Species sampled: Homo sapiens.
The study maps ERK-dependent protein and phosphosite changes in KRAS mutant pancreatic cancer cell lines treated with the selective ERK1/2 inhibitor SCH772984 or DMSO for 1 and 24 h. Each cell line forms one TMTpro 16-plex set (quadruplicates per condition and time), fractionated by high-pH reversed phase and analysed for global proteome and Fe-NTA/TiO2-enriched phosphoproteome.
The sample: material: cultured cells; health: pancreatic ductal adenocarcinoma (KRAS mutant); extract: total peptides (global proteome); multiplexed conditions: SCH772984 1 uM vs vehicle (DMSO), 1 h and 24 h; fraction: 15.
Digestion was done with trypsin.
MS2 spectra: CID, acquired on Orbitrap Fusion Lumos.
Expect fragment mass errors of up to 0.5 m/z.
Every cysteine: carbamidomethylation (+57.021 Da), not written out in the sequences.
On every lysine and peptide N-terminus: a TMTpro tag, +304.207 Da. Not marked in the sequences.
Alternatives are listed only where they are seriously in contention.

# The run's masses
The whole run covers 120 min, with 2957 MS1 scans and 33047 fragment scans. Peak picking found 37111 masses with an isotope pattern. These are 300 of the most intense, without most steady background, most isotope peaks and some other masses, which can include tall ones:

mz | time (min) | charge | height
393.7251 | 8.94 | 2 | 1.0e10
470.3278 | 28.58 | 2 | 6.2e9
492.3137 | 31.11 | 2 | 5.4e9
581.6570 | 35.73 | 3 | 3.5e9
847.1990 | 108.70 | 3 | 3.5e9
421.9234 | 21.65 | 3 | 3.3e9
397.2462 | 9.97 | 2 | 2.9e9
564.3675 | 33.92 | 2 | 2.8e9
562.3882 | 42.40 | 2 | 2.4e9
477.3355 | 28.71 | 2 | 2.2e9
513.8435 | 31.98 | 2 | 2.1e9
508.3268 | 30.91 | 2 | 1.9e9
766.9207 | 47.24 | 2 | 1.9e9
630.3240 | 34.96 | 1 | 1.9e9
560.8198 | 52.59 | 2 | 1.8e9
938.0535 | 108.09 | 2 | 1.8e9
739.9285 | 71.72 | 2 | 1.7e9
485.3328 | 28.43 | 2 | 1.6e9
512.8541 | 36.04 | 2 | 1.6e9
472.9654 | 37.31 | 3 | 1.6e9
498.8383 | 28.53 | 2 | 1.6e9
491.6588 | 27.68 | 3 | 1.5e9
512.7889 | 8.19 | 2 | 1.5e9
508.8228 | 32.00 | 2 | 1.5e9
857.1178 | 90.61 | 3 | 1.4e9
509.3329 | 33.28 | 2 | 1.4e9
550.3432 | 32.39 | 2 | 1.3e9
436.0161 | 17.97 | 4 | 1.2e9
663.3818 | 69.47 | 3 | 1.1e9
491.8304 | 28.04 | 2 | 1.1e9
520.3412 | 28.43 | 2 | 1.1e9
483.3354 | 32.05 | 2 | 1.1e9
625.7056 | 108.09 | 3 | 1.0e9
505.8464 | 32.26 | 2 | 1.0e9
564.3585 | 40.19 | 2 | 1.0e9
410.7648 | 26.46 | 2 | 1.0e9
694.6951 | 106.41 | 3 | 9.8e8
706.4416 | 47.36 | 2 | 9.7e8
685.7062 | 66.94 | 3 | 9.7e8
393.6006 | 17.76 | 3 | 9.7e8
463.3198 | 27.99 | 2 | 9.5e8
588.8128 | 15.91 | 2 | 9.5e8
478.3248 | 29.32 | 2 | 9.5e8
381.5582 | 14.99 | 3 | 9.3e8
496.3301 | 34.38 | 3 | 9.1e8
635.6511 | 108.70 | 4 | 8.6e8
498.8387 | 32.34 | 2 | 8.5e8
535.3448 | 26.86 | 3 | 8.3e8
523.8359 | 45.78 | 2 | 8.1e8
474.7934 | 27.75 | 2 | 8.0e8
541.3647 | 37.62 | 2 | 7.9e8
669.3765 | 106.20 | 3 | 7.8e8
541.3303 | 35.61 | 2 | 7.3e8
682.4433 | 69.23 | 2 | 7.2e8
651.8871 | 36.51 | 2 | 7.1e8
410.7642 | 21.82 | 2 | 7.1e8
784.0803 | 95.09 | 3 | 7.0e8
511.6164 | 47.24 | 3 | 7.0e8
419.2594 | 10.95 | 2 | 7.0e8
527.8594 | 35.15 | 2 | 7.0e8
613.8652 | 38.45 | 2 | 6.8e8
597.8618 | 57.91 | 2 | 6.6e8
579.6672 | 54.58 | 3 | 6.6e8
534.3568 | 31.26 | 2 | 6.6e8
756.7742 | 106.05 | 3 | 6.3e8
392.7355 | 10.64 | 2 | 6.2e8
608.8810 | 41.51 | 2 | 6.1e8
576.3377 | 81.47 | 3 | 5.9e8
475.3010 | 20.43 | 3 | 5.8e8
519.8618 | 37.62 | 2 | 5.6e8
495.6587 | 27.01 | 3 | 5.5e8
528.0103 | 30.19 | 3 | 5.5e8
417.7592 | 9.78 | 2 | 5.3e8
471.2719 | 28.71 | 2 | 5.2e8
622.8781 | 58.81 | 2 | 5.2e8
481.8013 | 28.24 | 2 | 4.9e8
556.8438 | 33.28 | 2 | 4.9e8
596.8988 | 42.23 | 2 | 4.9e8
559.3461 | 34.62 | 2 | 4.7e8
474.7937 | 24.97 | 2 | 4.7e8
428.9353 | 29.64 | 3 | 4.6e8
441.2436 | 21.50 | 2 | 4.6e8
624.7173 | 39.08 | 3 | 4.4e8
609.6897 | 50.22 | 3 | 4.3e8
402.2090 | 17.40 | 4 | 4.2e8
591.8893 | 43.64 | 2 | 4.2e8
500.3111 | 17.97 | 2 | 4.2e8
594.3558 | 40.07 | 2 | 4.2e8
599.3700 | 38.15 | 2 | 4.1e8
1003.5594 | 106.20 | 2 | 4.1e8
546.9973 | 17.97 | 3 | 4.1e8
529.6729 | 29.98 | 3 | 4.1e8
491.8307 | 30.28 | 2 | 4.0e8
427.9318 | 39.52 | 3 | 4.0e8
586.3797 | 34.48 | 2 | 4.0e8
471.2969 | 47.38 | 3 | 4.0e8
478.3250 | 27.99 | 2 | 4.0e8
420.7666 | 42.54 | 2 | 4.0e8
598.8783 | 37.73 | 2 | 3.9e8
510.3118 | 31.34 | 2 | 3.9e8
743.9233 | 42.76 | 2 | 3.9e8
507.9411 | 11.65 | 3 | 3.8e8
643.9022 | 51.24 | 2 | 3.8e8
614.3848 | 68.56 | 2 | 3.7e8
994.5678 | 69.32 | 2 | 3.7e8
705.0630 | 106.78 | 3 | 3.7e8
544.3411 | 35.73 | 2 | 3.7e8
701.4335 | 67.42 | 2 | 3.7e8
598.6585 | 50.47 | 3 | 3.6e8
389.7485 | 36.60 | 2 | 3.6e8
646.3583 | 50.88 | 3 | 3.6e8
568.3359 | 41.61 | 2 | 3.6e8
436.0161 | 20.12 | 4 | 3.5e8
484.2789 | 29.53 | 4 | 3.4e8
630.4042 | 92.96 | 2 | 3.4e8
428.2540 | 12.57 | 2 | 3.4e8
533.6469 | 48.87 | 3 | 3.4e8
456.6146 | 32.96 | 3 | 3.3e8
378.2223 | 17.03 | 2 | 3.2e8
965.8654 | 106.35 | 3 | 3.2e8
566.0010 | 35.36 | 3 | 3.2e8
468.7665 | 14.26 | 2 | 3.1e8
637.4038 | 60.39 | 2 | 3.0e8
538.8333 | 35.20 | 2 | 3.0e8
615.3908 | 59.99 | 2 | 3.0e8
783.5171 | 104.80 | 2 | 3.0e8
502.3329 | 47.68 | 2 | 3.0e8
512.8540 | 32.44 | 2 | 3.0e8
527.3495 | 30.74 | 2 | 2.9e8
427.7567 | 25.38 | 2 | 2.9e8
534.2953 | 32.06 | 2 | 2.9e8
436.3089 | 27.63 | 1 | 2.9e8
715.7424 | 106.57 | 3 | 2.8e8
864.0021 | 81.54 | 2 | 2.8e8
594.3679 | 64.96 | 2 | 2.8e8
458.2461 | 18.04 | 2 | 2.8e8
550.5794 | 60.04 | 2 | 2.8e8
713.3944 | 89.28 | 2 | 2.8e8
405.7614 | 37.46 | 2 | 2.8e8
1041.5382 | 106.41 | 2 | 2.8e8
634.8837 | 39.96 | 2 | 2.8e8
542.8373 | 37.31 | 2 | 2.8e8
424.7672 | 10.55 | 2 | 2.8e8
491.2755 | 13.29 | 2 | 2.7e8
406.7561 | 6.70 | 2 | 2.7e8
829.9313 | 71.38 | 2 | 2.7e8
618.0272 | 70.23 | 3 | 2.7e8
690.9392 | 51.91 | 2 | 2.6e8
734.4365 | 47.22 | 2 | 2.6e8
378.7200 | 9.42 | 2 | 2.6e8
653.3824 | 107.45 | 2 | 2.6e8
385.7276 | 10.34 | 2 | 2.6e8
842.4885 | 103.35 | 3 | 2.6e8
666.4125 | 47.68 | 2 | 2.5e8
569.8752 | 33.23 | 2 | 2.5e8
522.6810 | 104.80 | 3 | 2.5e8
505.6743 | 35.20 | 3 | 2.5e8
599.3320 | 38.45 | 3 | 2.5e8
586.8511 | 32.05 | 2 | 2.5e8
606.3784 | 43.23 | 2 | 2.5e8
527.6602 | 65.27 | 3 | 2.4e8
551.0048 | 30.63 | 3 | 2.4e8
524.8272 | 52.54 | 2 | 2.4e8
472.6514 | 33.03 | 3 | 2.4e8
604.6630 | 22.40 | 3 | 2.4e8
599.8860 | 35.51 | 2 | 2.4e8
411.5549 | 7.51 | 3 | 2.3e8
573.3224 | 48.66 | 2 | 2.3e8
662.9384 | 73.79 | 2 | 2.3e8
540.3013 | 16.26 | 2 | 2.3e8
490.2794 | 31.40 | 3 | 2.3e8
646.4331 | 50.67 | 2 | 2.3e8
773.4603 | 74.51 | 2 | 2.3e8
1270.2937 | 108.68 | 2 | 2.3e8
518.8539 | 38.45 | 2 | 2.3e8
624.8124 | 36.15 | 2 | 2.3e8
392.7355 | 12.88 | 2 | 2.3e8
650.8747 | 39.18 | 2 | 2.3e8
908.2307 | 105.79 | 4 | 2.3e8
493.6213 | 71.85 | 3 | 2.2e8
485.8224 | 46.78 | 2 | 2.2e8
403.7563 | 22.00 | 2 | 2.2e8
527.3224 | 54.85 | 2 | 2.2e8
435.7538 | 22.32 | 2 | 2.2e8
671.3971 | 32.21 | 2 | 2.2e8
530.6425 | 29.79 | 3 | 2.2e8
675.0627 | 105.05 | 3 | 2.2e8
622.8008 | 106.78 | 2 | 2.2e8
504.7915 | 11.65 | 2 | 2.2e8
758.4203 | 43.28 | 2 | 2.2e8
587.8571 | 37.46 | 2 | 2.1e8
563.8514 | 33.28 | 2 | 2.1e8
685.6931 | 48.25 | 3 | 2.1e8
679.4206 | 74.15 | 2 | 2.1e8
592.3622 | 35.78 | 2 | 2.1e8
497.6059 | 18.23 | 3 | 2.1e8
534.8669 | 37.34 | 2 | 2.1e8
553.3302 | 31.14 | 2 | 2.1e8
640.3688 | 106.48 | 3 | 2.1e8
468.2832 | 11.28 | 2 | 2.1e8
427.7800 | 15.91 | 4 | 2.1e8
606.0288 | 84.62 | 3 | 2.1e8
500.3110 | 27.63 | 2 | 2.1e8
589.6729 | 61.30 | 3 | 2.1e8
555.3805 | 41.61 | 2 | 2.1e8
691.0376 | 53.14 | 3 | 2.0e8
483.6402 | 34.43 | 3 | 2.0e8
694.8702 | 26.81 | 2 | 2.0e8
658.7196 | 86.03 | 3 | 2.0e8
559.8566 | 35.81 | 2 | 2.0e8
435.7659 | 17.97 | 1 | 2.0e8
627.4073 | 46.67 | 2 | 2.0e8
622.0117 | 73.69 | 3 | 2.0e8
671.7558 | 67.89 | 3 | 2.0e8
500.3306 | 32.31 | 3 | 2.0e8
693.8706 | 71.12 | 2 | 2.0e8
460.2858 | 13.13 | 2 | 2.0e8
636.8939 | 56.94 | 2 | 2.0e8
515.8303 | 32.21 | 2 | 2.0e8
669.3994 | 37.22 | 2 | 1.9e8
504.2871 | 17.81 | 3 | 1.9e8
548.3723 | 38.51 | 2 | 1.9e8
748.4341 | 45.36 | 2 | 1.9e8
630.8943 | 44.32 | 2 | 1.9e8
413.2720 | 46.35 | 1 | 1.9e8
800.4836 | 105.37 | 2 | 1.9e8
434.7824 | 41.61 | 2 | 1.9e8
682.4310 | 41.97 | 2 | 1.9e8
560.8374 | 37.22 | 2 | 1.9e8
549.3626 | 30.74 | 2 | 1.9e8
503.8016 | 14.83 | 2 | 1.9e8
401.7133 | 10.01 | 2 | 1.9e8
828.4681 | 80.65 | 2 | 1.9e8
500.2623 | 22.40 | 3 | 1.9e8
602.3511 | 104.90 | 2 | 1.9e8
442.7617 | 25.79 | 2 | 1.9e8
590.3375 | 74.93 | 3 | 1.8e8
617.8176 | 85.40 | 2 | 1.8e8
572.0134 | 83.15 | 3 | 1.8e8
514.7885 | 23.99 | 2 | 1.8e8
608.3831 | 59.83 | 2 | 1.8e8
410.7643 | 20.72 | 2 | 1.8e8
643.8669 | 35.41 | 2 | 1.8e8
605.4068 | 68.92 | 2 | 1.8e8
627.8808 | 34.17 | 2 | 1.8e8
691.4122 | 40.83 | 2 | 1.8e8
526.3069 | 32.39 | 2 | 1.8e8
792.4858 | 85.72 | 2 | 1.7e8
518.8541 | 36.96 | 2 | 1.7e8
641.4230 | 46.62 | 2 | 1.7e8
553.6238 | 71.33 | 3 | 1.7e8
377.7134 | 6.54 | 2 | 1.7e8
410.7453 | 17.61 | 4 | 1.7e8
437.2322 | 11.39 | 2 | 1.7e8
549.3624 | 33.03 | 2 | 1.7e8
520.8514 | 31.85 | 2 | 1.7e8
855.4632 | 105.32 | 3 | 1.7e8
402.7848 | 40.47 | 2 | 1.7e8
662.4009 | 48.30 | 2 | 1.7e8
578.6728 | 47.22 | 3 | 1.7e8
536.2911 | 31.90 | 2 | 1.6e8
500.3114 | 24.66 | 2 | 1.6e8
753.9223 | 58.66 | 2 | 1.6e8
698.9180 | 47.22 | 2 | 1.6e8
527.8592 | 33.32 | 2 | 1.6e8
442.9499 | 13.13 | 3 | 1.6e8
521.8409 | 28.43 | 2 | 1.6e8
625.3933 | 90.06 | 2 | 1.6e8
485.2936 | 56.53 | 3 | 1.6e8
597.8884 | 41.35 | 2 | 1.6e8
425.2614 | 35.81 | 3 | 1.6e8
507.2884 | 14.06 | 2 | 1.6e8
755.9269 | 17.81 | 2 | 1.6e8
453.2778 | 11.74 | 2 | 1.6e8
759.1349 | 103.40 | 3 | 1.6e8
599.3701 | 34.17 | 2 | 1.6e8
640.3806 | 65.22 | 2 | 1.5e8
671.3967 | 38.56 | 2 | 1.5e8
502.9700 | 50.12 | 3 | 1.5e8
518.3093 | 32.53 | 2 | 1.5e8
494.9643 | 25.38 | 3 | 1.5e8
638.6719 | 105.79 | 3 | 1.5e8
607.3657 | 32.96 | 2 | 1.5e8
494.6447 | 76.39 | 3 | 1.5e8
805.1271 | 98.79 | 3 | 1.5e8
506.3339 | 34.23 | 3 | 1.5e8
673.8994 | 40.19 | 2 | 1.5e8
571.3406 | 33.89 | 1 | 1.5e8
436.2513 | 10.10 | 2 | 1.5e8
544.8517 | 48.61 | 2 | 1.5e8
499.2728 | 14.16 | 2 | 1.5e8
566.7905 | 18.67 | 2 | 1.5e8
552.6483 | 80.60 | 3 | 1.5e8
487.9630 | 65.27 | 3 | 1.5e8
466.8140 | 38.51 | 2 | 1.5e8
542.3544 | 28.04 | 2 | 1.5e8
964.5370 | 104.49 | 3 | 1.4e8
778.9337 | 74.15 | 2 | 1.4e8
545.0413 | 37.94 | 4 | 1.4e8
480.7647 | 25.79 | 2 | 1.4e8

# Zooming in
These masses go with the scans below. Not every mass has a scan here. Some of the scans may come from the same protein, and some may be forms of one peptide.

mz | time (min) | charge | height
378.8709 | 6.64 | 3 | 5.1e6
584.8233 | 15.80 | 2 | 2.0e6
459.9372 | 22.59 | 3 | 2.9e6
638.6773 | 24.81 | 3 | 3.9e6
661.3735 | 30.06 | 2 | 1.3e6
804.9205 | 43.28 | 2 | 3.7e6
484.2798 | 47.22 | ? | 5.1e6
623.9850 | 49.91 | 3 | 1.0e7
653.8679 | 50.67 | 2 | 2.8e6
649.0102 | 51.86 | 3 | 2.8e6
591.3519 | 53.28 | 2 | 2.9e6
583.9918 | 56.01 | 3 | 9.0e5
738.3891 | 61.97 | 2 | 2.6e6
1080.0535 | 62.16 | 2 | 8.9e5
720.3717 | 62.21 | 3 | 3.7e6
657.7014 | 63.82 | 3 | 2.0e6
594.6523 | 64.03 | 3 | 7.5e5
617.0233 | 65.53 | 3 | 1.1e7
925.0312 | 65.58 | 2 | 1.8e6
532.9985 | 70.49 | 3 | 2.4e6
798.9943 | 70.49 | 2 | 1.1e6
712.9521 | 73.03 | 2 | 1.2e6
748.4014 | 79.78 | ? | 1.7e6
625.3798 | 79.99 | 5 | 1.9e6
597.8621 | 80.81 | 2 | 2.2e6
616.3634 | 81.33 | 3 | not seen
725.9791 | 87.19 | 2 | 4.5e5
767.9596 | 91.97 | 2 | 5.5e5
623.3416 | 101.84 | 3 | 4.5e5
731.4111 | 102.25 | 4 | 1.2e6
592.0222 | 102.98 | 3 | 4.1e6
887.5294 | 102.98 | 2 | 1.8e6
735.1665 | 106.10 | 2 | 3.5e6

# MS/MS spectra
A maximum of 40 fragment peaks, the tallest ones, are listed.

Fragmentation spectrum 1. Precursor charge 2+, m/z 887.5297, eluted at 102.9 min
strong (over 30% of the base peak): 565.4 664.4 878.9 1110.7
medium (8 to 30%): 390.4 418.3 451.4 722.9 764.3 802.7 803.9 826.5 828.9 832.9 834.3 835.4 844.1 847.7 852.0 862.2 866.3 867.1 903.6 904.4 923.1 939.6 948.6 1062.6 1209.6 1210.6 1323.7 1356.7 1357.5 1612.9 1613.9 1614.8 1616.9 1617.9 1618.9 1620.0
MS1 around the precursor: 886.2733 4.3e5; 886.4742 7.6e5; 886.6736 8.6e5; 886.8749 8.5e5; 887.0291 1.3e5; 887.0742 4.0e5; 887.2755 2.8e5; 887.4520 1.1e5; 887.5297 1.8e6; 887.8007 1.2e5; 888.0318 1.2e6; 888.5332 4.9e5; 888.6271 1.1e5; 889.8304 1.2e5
Best candidate: LFVGNLNFNK
Posterior probability: 99%
Could also be: none in contention
Matched peaks: y1 = 451.4, y4 = 826.5, y5 = 939.6, y7 = 1110.7, y9 = 1356.7, b1 = 418.3, b3 = 664.4, b6 = 948.6, b7 = 1062.6, b9 = 1323.7, a1 = 390.4, y2 or b2 = 565.4, y8 or b8 = 1209.6, prec-H2O^2 = 878.9, y9+i = 1357.5

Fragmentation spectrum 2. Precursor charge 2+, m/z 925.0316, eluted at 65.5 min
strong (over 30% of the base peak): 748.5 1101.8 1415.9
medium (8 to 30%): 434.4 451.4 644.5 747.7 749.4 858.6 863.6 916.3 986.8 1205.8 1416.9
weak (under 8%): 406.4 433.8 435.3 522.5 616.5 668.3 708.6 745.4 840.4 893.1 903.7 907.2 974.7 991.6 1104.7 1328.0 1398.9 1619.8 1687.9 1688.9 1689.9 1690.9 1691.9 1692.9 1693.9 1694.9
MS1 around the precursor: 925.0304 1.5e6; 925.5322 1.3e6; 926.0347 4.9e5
Best candidate: EPITLQDPEAK
Posterior probability: 99%
Could also be: none in contention
Matched peaks: y1 = 451.4, y2 = 522.5, y4 = 748.5, y5 = 863.6, y6 = 991.6, y7 = 1104.7, y8 = 1205.8, y10 = 1415.9, y10^2 = 708.6, b3 = 644.5, b4 = 745.4, b5 = 858.6, b6 = 986.8, b7 = 1101.8, y6-NH3 = 974.7, a1 = 406.4, a3 = 616.5, b1 or y1-NH3 = 434.4, prec-H2O^2 = 916.3, y4+i = 749.4, y10+i = 1416.9

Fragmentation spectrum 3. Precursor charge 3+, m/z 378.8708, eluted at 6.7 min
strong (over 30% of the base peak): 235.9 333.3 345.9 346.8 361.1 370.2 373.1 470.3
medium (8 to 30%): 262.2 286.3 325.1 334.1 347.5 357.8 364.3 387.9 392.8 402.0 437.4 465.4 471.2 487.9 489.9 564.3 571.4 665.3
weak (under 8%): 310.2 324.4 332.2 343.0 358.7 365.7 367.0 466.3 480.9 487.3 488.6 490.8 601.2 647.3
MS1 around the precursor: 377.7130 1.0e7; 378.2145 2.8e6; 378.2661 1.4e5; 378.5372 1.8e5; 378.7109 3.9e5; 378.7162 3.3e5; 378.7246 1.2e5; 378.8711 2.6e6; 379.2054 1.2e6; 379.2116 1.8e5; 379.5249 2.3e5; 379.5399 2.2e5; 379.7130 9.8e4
Best candidate: CVTHASR
Posterior probability: 99%
Could also be: none in contention
Matched peaks: y2 = 262.2, y3 = 333.3, y4 = 470.3, y4^2 = 235.9, y5 = 571.4, y5^2 = 286.3, b1 = 465.4, b2 = 564.3, b3 = 665.3, b4^2 = 402.0, b5^2 = 437.4, b6^2 = 480.9, b4-H2O^2 = 392.8, prec-H2O^3 = 373.1, b1+i = 466.3, y4+i = 471.2

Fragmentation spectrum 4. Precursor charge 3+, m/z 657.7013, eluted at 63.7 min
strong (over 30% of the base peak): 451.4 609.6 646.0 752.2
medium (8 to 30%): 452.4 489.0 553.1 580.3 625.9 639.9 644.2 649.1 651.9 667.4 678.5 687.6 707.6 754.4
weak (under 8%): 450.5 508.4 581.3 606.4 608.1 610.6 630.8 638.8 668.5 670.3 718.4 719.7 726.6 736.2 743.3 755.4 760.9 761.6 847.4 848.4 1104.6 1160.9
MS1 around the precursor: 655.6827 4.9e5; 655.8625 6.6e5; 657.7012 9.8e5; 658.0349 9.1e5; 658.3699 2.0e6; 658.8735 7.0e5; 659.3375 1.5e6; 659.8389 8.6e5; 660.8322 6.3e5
Best candidate: ATELQEQLSSEK
Posterior probability: 99%
Could also be: none in contention
Matched peaks: y1 = 451.4, y2 = 580.3, y3 = 667.4, y4 = 754.4, b3 = 606.4, b5 = 847.4, b6^2 = 489.0, b7 = 1104.6, b7^2 = 553.1, b8^2 = 609.6, b11^2 = 760.9, b10-H2O^2 = 687.6, b11-H2O^2 = 752.2, prec-H2O^3 = 651.9, y1+i = 452.4, y2+i = 581.3, y3+i = 668.5, y4+i = 755.4, b5+i = 848.4

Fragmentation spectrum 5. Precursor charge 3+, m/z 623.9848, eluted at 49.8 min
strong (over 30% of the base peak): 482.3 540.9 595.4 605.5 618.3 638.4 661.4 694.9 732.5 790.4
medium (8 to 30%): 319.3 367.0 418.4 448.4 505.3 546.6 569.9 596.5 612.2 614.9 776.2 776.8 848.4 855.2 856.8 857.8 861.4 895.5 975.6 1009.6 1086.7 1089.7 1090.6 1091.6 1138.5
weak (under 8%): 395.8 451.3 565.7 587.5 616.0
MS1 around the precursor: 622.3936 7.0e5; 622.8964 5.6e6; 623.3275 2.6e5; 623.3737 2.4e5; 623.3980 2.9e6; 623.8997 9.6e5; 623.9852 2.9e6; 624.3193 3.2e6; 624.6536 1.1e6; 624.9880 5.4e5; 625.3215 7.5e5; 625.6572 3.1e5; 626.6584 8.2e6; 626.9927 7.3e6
Best candidate: LQDEANYHLYGSR
Posterior probability: 99%
Could also be: none in contention
Matched peaks: y3 = 319.3, y4 = 482.3, y5 = 595.4, y6 = 732.5, y6^2 = 367.0, y7 = 895.5, y7^2 = 448.4, y8 = 1009.6, y8^2 = 505.3, y9^2 = 540.9, y10^2 = 605.5, b1 = 418.4, b2 = 546.6, b3 = 661.4, b4 = 790.4, b4^2 = 395.8, b5 = 861.4, b6 = 975.6, b7 = 1138.5, b7^2 = 569.9, b8^2 = 638.4, b9^2 = 694.9, b10^2 = 776.8, b12^2 = 848.4, prec-H2O^3 = 618.3, y5+i = 596.5

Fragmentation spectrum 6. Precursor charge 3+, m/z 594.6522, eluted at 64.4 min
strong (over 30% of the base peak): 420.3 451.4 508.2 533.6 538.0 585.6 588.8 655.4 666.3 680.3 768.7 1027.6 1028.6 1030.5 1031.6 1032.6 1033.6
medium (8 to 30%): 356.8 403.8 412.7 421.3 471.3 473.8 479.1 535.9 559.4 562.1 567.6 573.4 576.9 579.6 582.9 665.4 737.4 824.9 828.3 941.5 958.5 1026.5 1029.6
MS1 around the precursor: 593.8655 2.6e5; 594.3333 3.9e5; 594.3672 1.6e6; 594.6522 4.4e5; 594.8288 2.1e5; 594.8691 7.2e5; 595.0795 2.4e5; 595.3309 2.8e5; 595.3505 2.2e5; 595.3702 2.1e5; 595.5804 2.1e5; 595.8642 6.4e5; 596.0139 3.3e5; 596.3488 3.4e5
Best candidate: MTQYLENM(+15.99)K
Posterior probability: 90%
Could also be: none in contention
Matched peaks: y1 = 451.4, y3^2 = 356.8, y6^2 = 559.4, b3 = 665.4, b4 = 828.3, b5 = 941.5, b5^2 = 471.3, b6^2 = 535.9, b8^2 = 666.3, prec-H2O^3 = 588.8

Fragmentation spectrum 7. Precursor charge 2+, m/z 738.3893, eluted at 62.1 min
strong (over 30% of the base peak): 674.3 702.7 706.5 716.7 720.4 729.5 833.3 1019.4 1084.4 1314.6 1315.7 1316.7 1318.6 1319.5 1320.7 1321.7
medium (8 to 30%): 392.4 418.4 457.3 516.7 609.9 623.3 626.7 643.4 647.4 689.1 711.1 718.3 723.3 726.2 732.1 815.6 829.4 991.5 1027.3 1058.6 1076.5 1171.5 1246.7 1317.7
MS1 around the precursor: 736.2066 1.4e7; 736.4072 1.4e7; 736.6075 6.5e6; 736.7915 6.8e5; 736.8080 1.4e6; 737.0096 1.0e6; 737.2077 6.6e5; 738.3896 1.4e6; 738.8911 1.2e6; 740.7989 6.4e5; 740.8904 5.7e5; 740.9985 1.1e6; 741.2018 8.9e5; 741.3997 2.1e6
Best candidate: SGPTWWGPQR
Posterior probability: 99%
Could also be: none in contention
Matched peaks: y4 = 457.3, y5 = 643.4, y6 = 829.4, y8 = 1027.3, y9 = 1084.4, b1 = 392.4, b4 = 647.4, b5 = 833.3, b6 = 1019.4, b7 = 1076.5, b5-H2O = 815.6, b7-H2O = 1058.6, a6 = 991.5, prec-H2O^2 = 729.5

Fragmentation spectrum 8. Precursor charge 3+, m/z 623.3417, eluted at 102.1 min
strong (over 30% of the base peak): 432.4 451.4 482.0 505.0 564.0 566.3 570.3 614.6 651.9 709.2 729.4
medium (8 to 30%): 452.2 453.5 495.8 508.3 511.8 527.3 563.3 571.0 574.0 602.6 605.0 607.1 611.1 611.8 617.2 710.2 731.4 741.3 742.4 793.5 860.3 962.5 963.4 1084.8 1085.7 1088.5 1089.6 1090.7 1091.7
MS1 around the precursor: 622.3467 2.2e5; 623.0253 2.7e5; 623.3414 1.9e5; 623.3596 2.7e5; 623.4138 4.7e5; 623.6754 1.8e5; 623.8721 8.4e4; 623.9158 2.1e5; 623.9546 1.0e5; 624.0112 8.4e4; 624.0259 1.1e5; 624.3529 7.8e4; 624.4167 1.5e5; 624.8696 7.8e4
Best candidate: DLLFSQMYDK
Posterior probability: 99%
Could also be: none in contention
Matched peaks: y1 = 451.4, y2 = 566.3, y3 = 729.4, y4 = 860.3, y7^2 = 611.8, b4 = 793.5, b6^2 = 505.0, b7^2 = 570.3, b8^2 = 651.9, b9^2 = 709.2, b6-H2O^2 = 495.8, y1+i = 452.2

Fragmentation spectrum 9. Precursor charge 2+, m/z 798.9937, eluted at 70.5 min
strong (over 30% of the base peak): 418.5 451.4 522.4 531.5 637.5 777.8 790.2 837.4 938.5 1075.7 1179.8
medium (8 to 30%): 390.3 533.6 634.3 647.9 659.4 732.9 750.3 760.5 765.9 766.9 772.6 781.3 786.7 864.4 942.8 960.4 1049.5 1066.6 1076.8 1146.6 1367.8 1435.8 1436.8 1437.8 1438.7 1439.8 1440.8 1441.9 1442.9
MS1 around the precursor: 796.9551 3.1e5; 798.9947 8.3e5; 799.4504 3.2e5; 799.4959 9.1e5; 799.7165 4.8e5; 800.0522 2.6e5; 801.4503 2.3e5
Best candidate: ILQTSIDAK
Posterior probability: 99%
Could also be: none in contention
Matched peaks: y1 = 451.4, y2 = 522.4, y3 = 637.5, y4 = 750.3, y5 = 837.4, y6 = 938.5, y7 = 1066.6, y8 = 1179.8, b1 = 418.5, b2 = 531.5, b3 = 659.4, b4 = 760.5, b6 = 960.4, b7 = 1075.7, b8 = 1146.6, a1 = 390.3, prec-H2O^2 = 790.2, b7+i = 1076.8

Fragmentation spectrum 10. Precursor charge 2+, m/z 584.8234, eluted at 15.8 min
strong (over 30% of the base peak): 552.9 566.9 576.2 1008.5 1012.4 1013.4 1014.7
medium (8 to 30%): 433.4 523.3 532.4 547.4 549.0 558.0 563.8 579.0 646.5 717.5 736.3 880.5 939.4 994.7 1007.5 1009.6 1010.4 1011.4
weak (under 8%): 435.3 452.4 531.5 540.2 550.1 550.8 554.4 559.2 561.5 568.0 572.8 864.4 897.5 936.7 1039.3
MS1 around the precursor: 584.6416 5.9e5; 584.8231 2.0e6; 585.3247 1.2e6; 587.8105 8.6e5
Best candidate: QNVAYNR
Posterior probability: 99%
Could also be: none in contention
Matched peaks: y3 = 452.4, y4 = 523.3, y6 = 736.3, b1 = 433.4, b2 = 547.4, b3 = 646.5, b4 = 717.5, b5 = 880.5, b6 = 994.7, y3-NH3 = 435.3, prec-H2O^2 = 576.2

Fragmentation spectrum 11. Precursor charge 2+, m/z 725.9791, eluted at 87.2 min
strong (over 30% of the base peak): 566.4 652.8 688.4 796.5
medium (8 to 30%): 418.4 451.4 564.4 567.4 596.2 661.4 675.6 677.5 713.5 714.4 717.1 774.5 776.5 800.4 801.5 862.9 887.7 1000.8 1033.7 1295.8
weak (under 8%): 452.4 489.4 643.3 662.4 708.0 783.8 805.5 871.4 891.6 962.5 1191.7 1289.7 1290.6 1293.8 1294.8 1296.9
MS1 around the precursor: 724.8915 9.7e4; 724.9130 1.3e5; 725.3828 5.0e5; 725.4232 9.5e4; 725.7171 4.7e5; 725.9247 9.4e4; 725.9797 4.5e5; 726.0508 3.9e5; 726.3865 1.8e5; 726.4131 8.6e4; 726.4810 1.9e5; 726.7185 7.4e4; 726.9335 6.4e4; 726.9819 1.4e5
Best candidate: LAADVILK
Posterior probability: 99%
Could also be: none in contention
Matched peaks: y1 = 451.4, y2 = 564.4, y3 = 677.5, y4 = 776.5, y5 = 891.6, y7 = 1033.7, b1 = 418.4, b2 = 489.4, b5 = 774.5, b6 = 887.7, b7 = 1000.8, prec-H2O^2 = 717.1, y1+i = 452.4

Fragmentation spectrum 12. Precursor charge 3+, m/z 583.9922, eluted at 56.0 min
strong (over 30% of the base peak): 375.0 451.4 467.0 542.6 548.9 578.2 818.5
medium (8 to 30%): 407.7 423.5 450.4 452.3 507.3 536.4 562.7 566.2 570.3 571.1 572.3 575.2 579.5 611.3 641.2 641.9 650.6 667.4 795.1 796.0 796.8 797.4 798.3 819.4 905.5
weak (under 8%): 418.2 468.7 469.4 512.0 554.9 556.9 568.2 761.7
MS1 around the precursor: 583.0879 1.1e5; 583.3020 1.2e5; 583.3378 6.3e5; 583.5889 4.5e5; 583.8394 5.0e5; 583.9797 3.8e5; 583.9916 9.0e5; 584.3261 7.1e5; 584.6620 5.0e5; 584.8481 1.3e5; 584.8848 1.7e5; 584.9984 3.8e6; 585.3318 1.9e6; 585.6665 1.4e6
Best candidate: IWVDSPHCK
Posterior probability: 98%
Could also be: none in contention
Matched peaks: y1 = 451.4, y2 = 611.3, y3^2 = 375.0, y4^2 = 423.5, y5^2 = 467.0, b1 = 418.2, b4 = 818.5, b5 = 905.5, b7^2 = 570.3, b8^2 = 650.6, prec-H2O^3 = 578.2, y1+i = 452.3, b4+i = 819.4

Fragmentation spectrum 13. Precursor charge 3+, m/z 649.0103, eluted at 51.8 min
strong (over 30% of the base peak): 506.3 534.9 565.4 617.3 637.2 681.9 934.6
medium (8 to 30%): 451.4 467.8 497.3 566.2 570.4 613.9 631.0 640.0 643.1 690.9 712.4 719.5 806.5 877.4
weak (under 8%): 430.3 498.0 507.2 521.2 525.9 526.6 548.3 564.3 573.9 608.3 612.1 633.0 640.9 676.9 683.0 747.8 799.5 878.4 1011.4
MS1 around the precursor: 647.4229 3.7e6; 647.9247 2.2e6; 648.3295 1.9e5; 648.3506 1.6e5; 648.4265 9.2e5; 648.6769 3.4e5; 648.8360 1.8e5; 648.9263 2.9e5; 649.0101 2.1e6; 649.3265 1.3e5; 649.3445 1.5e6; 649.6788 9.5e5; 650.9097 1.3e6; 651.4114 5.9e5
Best candidate: DTPTSAGPN(+0.98)SFNK
Posterior probability: 95%
Could also be: none in contention
Matched peaks: y1 = 451.4, y2 = 565.4, y3 = 712.4, y4 = 799.5, y6^2 = 506.3, y7^2 = 534.9, y8^2 = 570.4, y9^2 = 613.9, b2 = 521.2, b4 = 719.5, b5 = 806.5, b6 = 877.4, b7 = 934.6, b7^2 = 467.8, b9^2 = 573.9, b10^2 = 617.3, b11^2 = 690.9, b12^2 = 747.8, y2-NH3 = 548.3, y6-H2O^2 = 497.3, y7-H2O^2 = 525.9, b6-H2O^2 = 430.3, b10-H2O^2 = 608.3, b11-H2O^2 = 681.9, prec-H2O^3 = 643.1, y2+i = 566.2, b6+i = 878.4

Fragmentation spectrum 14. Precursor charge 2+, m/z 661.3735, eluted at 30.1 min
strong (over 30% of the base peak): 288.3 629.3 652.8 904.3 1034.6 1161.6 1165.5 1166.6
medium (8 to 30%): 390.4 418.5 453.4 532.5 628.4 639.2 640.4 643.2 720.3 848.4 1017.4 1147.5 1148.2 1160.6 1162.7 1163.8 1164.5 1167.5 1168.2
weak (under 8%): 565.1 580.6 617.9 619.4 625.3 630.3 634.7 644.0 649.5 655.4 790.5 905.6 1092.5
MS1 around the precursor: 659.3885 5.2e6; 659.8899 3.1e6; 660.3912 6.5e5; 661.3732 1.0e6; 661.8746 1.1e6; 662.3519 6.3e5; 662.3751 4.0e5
Best candidate: LNSTQGEIR
Posterior probability: 99%
Could also be: none in contention
Matched peaks: y2 = 288.3, y7 = 790.5, y8 = 904.3, b1 = 418.5, b2 = 532.5, b3 = 619.4, b4 = 720.3, b5 = 848.4, b6 = 905.6, b7 = 1034.6, b8 = 1147.5, a1 = 390.4, prec-H2O^2 = 652.8

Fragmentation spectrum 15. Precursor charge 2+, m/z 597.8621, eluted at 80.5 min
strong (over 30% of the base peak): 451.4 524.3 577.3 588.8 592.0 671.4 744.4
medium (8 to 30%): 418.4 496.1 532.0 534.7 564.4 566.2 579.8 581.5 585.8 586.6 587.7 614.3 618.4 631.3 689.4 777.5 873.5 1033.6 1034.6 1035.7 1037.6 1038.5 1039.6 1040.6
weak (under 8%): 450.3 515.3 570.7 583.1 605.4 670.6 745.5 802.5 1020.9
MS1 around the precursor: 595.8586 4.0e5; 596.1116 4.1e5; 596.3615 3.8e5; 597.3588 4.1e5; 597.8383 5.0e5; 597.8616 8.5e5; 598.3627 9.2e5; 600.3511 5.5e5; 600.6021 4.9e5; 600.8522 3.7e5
Best candidate: LAEALAFR
Posterior probability: 98%
Could also be: none in contention
Matched peaks: y5 = 577.3, y7 = 777.5, b1 = 418.4, b3 = 618.4, b4 = 689.4, b5 = 802.5, b6 = 873.5, b7 = 1020.9, b4-H2O = 671.4, prec-H2O^2 = 588.8

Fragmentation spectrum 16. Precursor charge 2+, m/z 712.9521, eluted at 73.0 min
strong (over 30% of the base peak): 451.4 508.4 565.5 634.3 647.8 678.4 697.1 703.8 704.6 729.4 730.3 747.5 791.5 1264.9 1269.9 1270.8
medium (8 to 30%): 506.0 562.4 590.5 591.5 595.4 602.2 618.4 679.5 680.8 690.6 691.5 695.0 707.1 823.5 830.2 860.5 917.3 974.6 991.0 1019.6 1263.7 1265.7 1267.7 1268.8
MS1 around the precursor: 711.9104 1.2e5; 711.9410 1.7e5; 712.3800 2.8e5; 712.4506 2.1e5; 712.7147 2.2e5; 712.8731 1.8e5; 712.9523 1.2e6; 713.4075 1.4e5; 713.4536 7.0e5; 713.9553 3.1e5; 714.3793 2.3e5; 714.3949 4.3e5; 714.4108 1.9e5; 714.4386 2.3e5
Best candidate: TLDLINK
Posterior probability: 95%
Could also be: none in contention
Matched peaks: y1 = 451.4, y2 = 565.5, y3 = 678.4, y4 = 791.5, y6 = 1019.6, b3 = 634.3, b4 = 747.5, b5 = 860.5, b6 = 974.6, prec-H2O^2 = 703.8

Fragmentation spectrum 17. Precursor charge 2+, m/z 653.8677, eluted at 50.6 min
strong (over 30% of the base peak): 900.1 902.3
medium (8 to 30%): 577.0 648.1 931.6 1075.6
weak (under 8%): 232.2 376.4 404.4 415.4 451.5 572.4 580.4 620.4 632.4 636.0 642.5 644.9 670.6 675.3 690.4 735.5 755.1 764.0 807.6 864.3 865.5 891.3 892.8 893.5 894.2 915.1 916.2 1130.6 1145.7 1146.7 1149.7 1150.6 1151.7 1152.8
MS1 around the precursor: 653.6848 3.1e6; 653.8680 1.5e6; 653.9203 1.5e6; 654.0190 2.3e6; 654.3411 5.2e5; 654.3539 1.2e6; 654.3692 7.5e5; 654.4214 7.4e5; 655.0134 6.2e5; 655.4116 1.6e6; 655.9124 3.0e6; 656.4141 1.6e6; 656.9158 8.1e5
Best candidate: no confident match

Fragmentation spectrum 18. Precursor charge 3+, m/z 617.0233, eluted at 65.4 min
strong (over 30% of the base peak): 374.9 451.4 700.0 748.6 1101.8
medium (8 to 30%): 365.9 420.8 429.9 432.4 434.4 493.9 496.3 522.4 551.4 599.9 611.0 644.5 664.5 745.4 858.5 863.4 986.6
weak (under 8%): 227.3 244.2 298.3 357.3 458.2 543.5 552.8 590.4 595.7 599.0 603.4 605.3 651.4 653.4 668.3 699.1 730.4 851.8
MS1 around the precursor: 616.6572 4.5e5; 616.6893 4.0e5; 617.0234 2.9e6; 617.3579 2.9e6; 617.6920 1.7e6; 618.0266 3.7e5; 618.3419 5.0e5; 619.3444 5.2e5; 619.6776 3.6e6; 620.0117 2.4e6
Same neutral mass as scan 2, at another charge and at about the same time. The peaks in common include scan 2's b4, b5, b6, b7, y1, y2, y4 and y5.
Best candidate: EPITLQDPEAK
Posterior probability: 99%
Could also be: none in contention
Matched peaks: y1 = 451.4, y2 = 522.4, y3 = 651.4, y4 = 748.6, y4^2 = 374.9, y5 = 863.4, y5^2 = 432.4, y6^2 = 496.3, y7^2 = 552.8, y8^2 = 603.4, b3 = 644.5, b4 = 745.4, b5 = 858.5, b5^2 = 429.9, b6 = 986.6, b6^2 = 493.9, b7 = 1101.8, b7^2 = 551.4, b8^2 = 599.9, b9^2 = 664.5, b10^2 = 700.0, y4-H2O = 730.4, b5-H2O^2 = 420.8, b1 or y1-NH3 = 434.4

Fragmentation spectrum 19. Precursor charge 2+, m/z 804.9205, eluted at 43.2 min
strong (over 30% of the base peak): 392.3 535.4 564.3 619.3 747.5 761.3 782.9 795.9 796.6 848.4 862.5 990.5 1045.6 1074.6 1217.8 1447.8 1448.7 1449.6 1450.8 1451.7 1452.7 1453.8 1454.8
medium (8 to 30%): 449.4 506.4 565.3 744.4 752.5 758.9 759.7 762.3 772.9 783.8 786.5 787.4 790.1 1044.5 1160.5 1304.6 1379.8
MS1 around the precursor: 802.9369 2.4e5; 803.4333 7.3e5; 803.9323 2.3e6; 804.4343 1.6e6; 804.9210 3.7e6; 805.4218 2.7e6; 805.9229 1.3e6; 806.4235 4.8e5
Best candidate: SGGLQTPECLSR
Posterior probability: 99%
Could also be: none in contention
Matched peaks: y4 = 535.4, y6 = 761.3, y7 = 862.5, y8 = 990.5, y10 = 1160.5, y11 = 1217.8, b1 = 392.3, b2 = 449.4, b3 = 506.4, b4 = 619.3, b5 = 747.5, b6 = 848.4, b8 = 1074.6, y6-NH3 = 744.4, prec-H2O^2 = 795.9, y6+i = 762.3

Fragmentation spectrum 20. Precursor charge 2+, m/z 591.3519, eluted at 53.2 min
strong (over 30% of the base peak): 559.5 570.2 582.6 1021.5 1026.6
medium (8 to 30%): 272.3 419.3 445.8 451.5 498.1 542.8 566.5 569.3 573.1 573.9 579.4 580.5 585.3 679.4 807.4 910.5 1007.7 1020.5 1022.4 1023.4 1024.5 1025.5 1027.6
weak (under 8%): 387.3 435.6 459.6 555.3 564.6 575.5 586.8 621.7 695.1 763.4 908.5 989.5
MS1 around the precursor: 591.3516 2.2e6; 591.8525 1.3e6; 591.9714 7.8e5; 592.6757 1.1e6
Best candidate: NFLQTVR
Posterior probability: 85%
Could also be: none of these (15%)
Matched peaks: y6 = 763.4, b1 = 419.3, b2 = 566.5, b3 = 679.4, b4 = 807.4, b5 = 908.5, b6 = 1007.7, b6-H2O = 989.5, prec-H2O^2 = 582.6

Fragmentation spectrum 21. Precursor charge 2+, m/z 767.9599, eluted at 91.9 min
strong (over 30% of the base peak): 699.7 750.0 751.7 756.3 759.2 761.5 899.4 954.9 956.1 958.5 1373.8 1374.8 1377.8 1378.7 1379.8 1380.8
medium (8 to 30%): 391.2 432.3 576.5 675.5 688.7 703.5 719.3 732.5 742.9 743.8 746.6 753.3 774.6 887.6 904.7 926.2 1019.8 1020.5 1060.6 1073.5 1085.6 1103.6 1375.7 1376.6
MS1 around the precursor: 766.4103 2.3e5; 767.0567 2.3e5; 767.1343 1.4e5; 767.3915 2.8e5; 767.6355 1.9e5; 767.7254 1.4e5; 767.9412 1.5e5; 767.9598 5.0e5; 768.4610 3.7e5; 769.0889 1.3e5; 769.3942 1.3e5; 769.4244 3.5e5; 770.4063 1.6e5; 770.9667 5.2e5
Best candidate: GLSLVLSEGSLR
Posterior probability: 90%
Could also be: none in contention
Matched peaks: y4 = 432.3, y7 = 761.5, y10 = 1060.6, b4 = 675.5, b5 = 774.6, b6 = 887.6, b8 = 1103.6, b8-H2O = 1085.6, a5 = 746.6, prec-H2O^2 = 759.2

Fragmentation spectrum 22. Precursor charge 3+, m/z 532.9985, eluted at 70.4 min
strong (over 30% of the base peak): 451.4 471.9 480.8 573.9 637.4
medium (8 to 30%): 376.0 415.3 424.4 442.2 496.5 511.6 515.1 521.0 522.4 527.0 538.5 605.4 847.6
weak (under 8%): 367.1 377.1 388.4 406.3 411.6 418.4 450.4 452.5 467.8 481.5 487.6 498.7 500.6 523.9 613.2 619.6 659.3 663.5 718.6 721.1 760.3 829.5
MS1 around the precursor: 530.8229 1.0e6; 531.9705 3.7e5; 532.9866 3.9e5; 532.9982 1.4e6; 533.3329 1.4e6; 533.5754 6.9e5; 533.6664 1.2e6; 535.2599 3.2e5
The same neutral mass as scan 9, at another charge and at about the same time. Shared peaks include that scan's b1, b3, y1, y2 and y3.
Best candidate: ILQTSIDAK
Posterior probability: 99%
Could also be: none in contention
Matched peaks: y1 = 451.4, y2 = 522.4, y3 = 637.4, y4^2 = 376.0, b1 = 418.4, b3 = 659.3, b5 = 847.6, b5^2 = 424.4, b6^2 = 480.8, b7^2 = 538.5, b8^2 = 573.9, b5-H2O^2 = 415.3, b6-H2O^2 = 471.9, prec-H2O^3 = 527.0, y1+i = 452.5

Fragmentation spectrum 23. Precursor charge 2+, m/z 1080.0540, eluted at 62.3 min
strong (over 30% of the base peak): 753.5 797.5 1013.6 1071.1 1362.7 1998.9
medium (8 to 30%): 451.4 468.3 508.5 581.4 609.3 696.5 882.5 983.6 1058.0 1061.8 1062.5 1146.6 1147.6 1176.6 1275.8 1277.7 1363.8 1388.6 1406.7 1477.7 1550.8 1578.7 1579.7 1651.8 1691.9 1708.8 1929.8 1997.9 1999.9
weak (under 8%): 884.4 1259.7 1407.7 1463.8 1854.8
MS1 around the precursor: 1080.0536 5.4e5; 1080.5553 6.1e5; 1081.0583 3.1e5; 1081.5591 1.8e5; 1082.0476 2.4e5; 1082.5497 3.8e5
Best candidate: YLTDSEYTEGSTGK
Posterior probability: 99%
Could also be: none in contention
Matched peaks: y1 = 451.4, y2 = 508.5, y3 = 609.3, y4 = 696.5, y5 = 753.5, y6 = 882.5, y7 = 983.6, y8 = 1146.6, y9 = 1275.8, y10 = 1362.7, y11 = 1477.7, y12 = 1578.7, y13 = 1691.9, b1 = 468.3, b2 = 581.4, b4 = 797.5, b5 = 884.4, b6 = 1013.6, b7 = 1176.6, b8 = 1277.7, b9 = 1406.7, b10 = 1463.8, b11 = 1550.8, b12 = 1651.8, b13 = 1708.8, b8-H2O = 1259.7, b9-H2O = 1388.6, prec-H2O^2 = 1071.1, y8+i = 1147.6, y10+i = 1363.8, b9+i = 1407.7, y12+i = 1579.7

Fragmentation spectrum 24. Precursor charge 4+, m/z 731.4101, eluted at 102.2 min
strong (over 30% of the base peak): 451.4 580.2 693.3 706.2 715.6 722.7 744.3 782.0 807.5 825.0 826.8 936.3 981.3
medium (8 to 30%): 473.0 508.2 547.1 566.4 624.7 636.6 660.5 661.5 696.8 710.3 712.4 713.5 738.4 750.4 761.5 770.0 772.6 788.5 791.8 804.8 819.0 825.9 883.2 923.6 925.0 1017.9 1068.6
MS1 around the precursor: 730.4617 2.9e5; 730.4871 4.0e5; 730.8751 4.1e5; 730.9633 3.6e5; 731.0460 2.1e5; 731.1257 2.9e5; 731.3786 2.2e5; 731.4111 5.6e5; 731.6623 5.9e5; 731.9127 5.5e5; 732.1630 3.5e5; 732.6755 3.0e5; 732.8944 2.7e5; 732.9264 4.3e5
Best candidate: EILQTYGYEHILTLHNLEK
Posterior probability: 99%
Could also be: none in contention
Matched peaks: y1 = 451.4, y2 = 580.2, y3 = 693.3, y4 = 807.5, y5^2 = 473.0, y10^3 = 508.2, y13^2 = 936.3, y14^2 = 1017.9, b2 = 547.1, b3 = 660.5, b4 = 788.5, b10^2 = 770.0, b11^2 = 826.8, b12^2 = 883.2, b15^3 = 706.2, b16^3 = 744.3, b17^3 = 782.0, b18^3 = 825.0, b3+i = 661.5

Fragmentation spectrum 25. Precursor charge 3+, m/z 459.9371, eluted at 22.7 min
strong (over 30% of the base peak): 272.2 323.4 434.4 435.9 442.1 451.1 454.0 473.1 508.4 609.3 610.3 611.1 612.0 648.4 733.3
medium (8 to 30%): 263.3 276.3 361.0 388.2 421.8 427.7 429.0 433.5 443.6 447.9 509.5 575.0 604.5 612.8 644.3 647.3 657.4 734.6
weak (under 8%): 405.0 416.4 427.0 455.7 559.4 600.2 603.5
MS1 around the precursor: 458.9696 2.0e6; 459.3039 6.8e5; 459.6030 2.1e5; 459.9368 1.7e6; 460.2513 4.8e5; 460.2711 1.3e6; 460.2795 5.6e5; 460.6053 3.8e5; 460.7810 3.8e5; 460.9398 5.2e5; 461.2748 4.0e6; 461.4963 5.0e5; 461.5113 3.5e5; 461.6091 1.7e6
Best candidate: ELGEHGK
Posterior probability: 95%
Could also be: none in contention
Matched peaks: y2 = 508.4, y3^2 = 323.4, y4^2 = 388.2, y5^2 = 416.4, y6^2 = 473.1, b1 = 434.4, b3 = 604.5, b4 = 733.3, b5^2 = 435.9, b5-H2O^2 = 427.0, prec-H2O^3 = 454.0, y2+i = 509.5

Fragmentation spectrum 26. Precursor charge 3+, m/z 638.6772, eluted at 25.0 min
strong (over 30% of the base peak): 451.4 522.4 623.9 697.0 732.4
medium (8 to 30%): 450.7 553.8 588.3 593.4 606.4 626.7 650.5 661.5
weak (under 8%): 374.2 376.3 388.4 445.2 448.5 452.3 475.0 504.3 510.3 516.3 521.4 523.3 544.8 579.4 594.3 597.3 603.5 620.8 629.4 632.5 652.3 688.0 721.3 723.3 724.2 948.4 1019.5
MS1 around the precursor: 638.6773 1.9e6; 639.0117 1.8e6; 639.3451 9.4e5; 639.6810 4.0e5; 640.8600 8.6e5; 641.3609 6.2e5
Best candidate: ASGGQDGAASSAGAAK
Posterior probability: 99%
Could also be: none in contention
Matched peaks: y1 = 451.4, y2 = 522.4, y3 = 593.4, y4 = 650.5, y5 = 721.3, y7^2 = 448.5, b1 = 376.3, b8 = 948.4, b9 = 1019.5, b10^2 = 553.8, b13^2 = 661.5, b14^2 = 697.0, b15^2 = 732.4, b2-H2O = 445.2, b10-H2O^2 = 544.8, b11-H2O^2 = 588.3, b12-H2O^2 = 623.9, b14-H2O^2 = 688.0, y1+i = 452.3, y2+i = 523.3, y3+i = 594.3

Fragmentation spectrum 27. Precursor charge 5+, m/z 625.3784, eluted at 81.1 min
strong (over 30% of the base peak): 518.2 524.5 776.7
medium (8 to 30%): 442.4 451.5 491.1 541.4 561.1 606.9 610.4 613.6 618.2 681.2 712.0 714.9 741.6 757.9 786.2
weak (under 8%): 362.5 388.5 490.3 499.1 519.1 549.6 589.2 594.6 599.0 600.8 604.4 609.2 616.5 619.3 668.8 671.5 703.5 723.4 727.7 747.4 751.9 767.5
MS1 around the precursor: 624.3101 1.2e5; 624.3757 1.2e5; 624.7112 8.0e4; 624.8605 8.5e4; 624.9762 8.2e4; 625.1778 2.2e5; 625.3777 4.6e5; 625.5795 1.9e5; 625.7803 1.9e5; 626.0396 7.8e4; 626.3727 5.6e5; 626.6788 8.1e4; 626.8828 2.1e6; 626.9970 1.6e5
Best candidate: AAYLQETGKPLDETLKK picked at isotope +1
Posterior probability: 99%
Could also be: none in contention
Matched peaks: y1 = 451.5, y2^2 = 442.4, y8^2 = 776.7, y8^3 = 518.2, y10^3 = 681.2, y11^3 = 714.9, y12^3 = 757.9, b3 = 610.4, b4 = 723.4, b9^2 = 786.2, b8-H2O^2 = 561.1

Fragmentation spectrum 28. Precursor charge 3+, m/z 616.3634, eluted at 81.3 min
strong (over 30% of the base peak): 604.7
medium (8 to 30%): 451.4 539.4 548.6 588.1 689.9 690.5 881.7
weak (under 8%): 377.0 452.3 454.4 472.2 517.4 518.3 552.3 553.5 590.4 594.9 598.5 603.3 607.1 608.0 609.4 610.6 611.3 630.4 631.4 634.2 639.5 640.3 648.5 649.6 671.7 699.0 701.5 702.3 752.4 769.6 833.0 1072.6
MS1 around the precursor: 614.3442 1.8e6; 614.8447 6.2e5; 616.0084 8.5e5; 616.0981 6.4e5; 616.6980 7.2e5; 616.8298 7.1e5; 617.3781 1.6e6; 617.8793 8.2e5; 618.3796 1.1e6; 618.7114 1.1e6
Best candidate: FTVNETVLSTK
Posterior probability: 98%
Could also be: none in contention
Matched peaks: y1 = 451.4, y2 = 552.3, y4 = 752.4, y8^2 = 598.5, b7^2 = 548.6, b8^2 = 604.7, b7-H2O^2 = 539.4, prec-H2O^3 = 610.6

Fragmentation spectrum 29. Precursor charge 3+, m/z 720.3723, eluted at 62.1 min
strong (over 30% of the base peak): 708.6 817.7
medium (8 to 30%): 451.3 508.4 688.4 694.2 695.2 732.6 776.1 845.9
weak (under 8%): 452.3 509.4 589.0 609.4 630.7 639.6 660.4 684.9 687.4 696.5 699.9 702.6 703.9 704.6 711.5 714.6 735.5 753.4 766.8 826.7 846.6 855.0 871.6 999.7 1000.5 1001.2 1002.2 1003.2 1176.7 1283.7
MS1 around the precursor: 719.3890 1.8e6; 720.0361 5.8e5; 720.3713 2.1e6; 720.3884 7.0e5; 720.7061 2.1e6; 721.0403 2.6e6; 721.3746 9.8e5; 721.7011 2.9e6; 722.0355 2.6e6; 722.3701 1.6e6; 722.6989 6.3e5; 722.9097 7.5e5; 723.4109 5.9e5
Same neutral mass as scan 23, at another charge and at about the same time. The peaks in common include that scan's b7, y1, y2, y3, y4 and y5.
Best candidate: YLTDSEYTEGSTGK
Posterior probability: 90%
Could also be: none in contention
Matched peaks: y1 = 451.3, y2 = 508.4, y3 = 609.4, y4 = 696.5, y5 = 753.4, b7 = 1176.7, b7^2 = 589.0, b8^2 = 639.6, b9^2 = 703.9, b10^2 = 732.6, b11^2 = 776.1, b12^2 = 826.7, b12-H2O^2 = 817.7, b13-H2O^2 = 845.9, b9-H2O^2 or b9-NH3^2 = 695.2, prec-H2O^3 = 714.6, y1+i = 452.3, y2+i = 509.4

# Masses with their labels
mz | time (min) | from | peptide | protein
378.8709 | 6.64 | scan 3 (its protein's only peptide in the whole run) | CVTHASR | PUM1 (or a close relative) (rests on one peptide)
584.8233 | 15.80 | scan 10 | QNVAYNR | RIPK1
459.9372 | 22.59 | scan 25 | ELGEHGK | AKAP9
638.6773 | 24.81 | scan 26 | ASGGQDGAASSAGAAK | URB1
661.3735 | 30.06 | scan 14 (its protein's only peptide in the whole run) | LNSTQGEIR | RERE (rests on one peptide)
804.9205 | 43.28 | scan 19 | SGGLQTPECLSR | FOXK1
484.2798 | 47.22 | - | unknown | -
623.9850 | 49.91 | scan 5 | LQDEANYHLYGSR | RIPK1
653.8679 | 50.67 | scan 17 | unknown | -
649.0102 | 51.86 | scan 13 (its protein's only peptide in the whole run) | DTPTSAGPN(+0.98)SFNK | PCNP (rests on one peptide)
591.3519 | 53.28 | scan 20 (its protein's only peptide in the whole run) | NFLQTVR | MOB3A (rests on one peptide)
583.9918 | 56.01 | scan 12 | IWVDSPHCK | INTS1
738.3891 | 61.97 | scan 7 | SGPTWWGPQR | NAXE
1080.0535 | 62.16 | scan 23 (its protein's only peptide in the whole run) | YLTDSEYTEGSTGK | TRPV2 (rests on one peptide)
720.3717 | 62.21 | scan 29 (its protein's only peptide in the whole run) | YLTDSEYTEGSTGK | TRPV2 (rests on one peptide)
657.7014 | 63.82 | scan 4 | ATELQEQLSSEK | AKAP9
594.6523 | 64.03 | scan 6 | MTQYLENM(+15.99)K | CYB5R2
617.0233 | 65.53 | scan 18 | EPITLQDPEAK | CYB5R2
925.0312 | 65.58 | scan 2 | EPITLQDPEAK | CYB5R2
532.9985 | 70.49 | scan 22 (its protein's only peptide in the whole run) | ILQTSIDAK | THADA (rests on one peptide)
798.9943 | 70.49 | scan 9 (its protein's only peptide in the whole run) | ILQTSIDAK | THADA (rests on one peptide)
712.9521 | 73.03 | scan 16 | TLDLINK | CIP2A
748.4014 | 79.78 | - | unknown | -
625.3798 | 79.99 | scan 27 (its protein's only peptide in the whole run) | AAYLQETGKPLDETLKK picked at isotope +1 | ANXA1 (rests on one peptide)
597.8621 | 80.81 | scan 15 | LAEALAFR | INTS1
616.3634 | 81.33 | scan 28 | FTVNETVLSTK | URB1
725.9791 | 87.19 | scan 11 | LAADVILK | CIP2A
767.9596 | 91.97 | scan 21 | GLSLVLSEGSLR | INTS1
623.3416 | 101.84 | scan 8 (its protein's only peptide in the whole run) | DLLFSQMYDK | VPS8 (rests on one peptide)
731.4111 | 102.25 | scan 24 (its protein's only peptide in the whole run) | EILQTYGYEHILTLHNLEK | VPS33A (rests on one peptide)
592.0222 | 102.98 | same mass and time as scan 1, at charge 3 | LFVGNLNFNK | NCL
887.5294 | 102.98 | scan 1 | LFVGNLNFNK | NCL
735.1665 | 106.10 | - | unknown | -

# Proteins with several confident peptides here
- Scans 2, 6 and 18: 2 peptides of NADH-cytochrome b5 reductase 2 (CYB5R2, Q6BCY4). These scans cover residues 7-17 and 102-110 of its 276 residues.
- Scans 4 and 25: 2 peptides of A-kinase anchor protein 9 (AKAP9, Q99996). These scans cover residues 1520-1526 and 3147-3158 of its 3907 residues.
- Scans 5 and 10: 2 peptides of Receptor-interacting serine/threonine-protein kinase 1 (RIPK1, Q13546). These scans cover residues 378-390 and 401-407 of its 671 residues.
- Scans 11 and 16: 2 peptides of Protein CIP2A (CIP2A, Q8TCG1). These scans cover residues 474-488 of its 905 residues.
- Scans 12, 15 and 21: 3 peptides of Integrator complex subunit 1 (INTS1, Q8N201). These scans cover residues 239-247, 993-1004 and 1504-1511 of its 2190 residues.
- Scans 26 and 28: 2 peptides of Nucleolar pre-ribosomal-associated protein 1 (URB1, O60287). These scans cover residues 8-23 and 1966-1976 of its 2271 residues.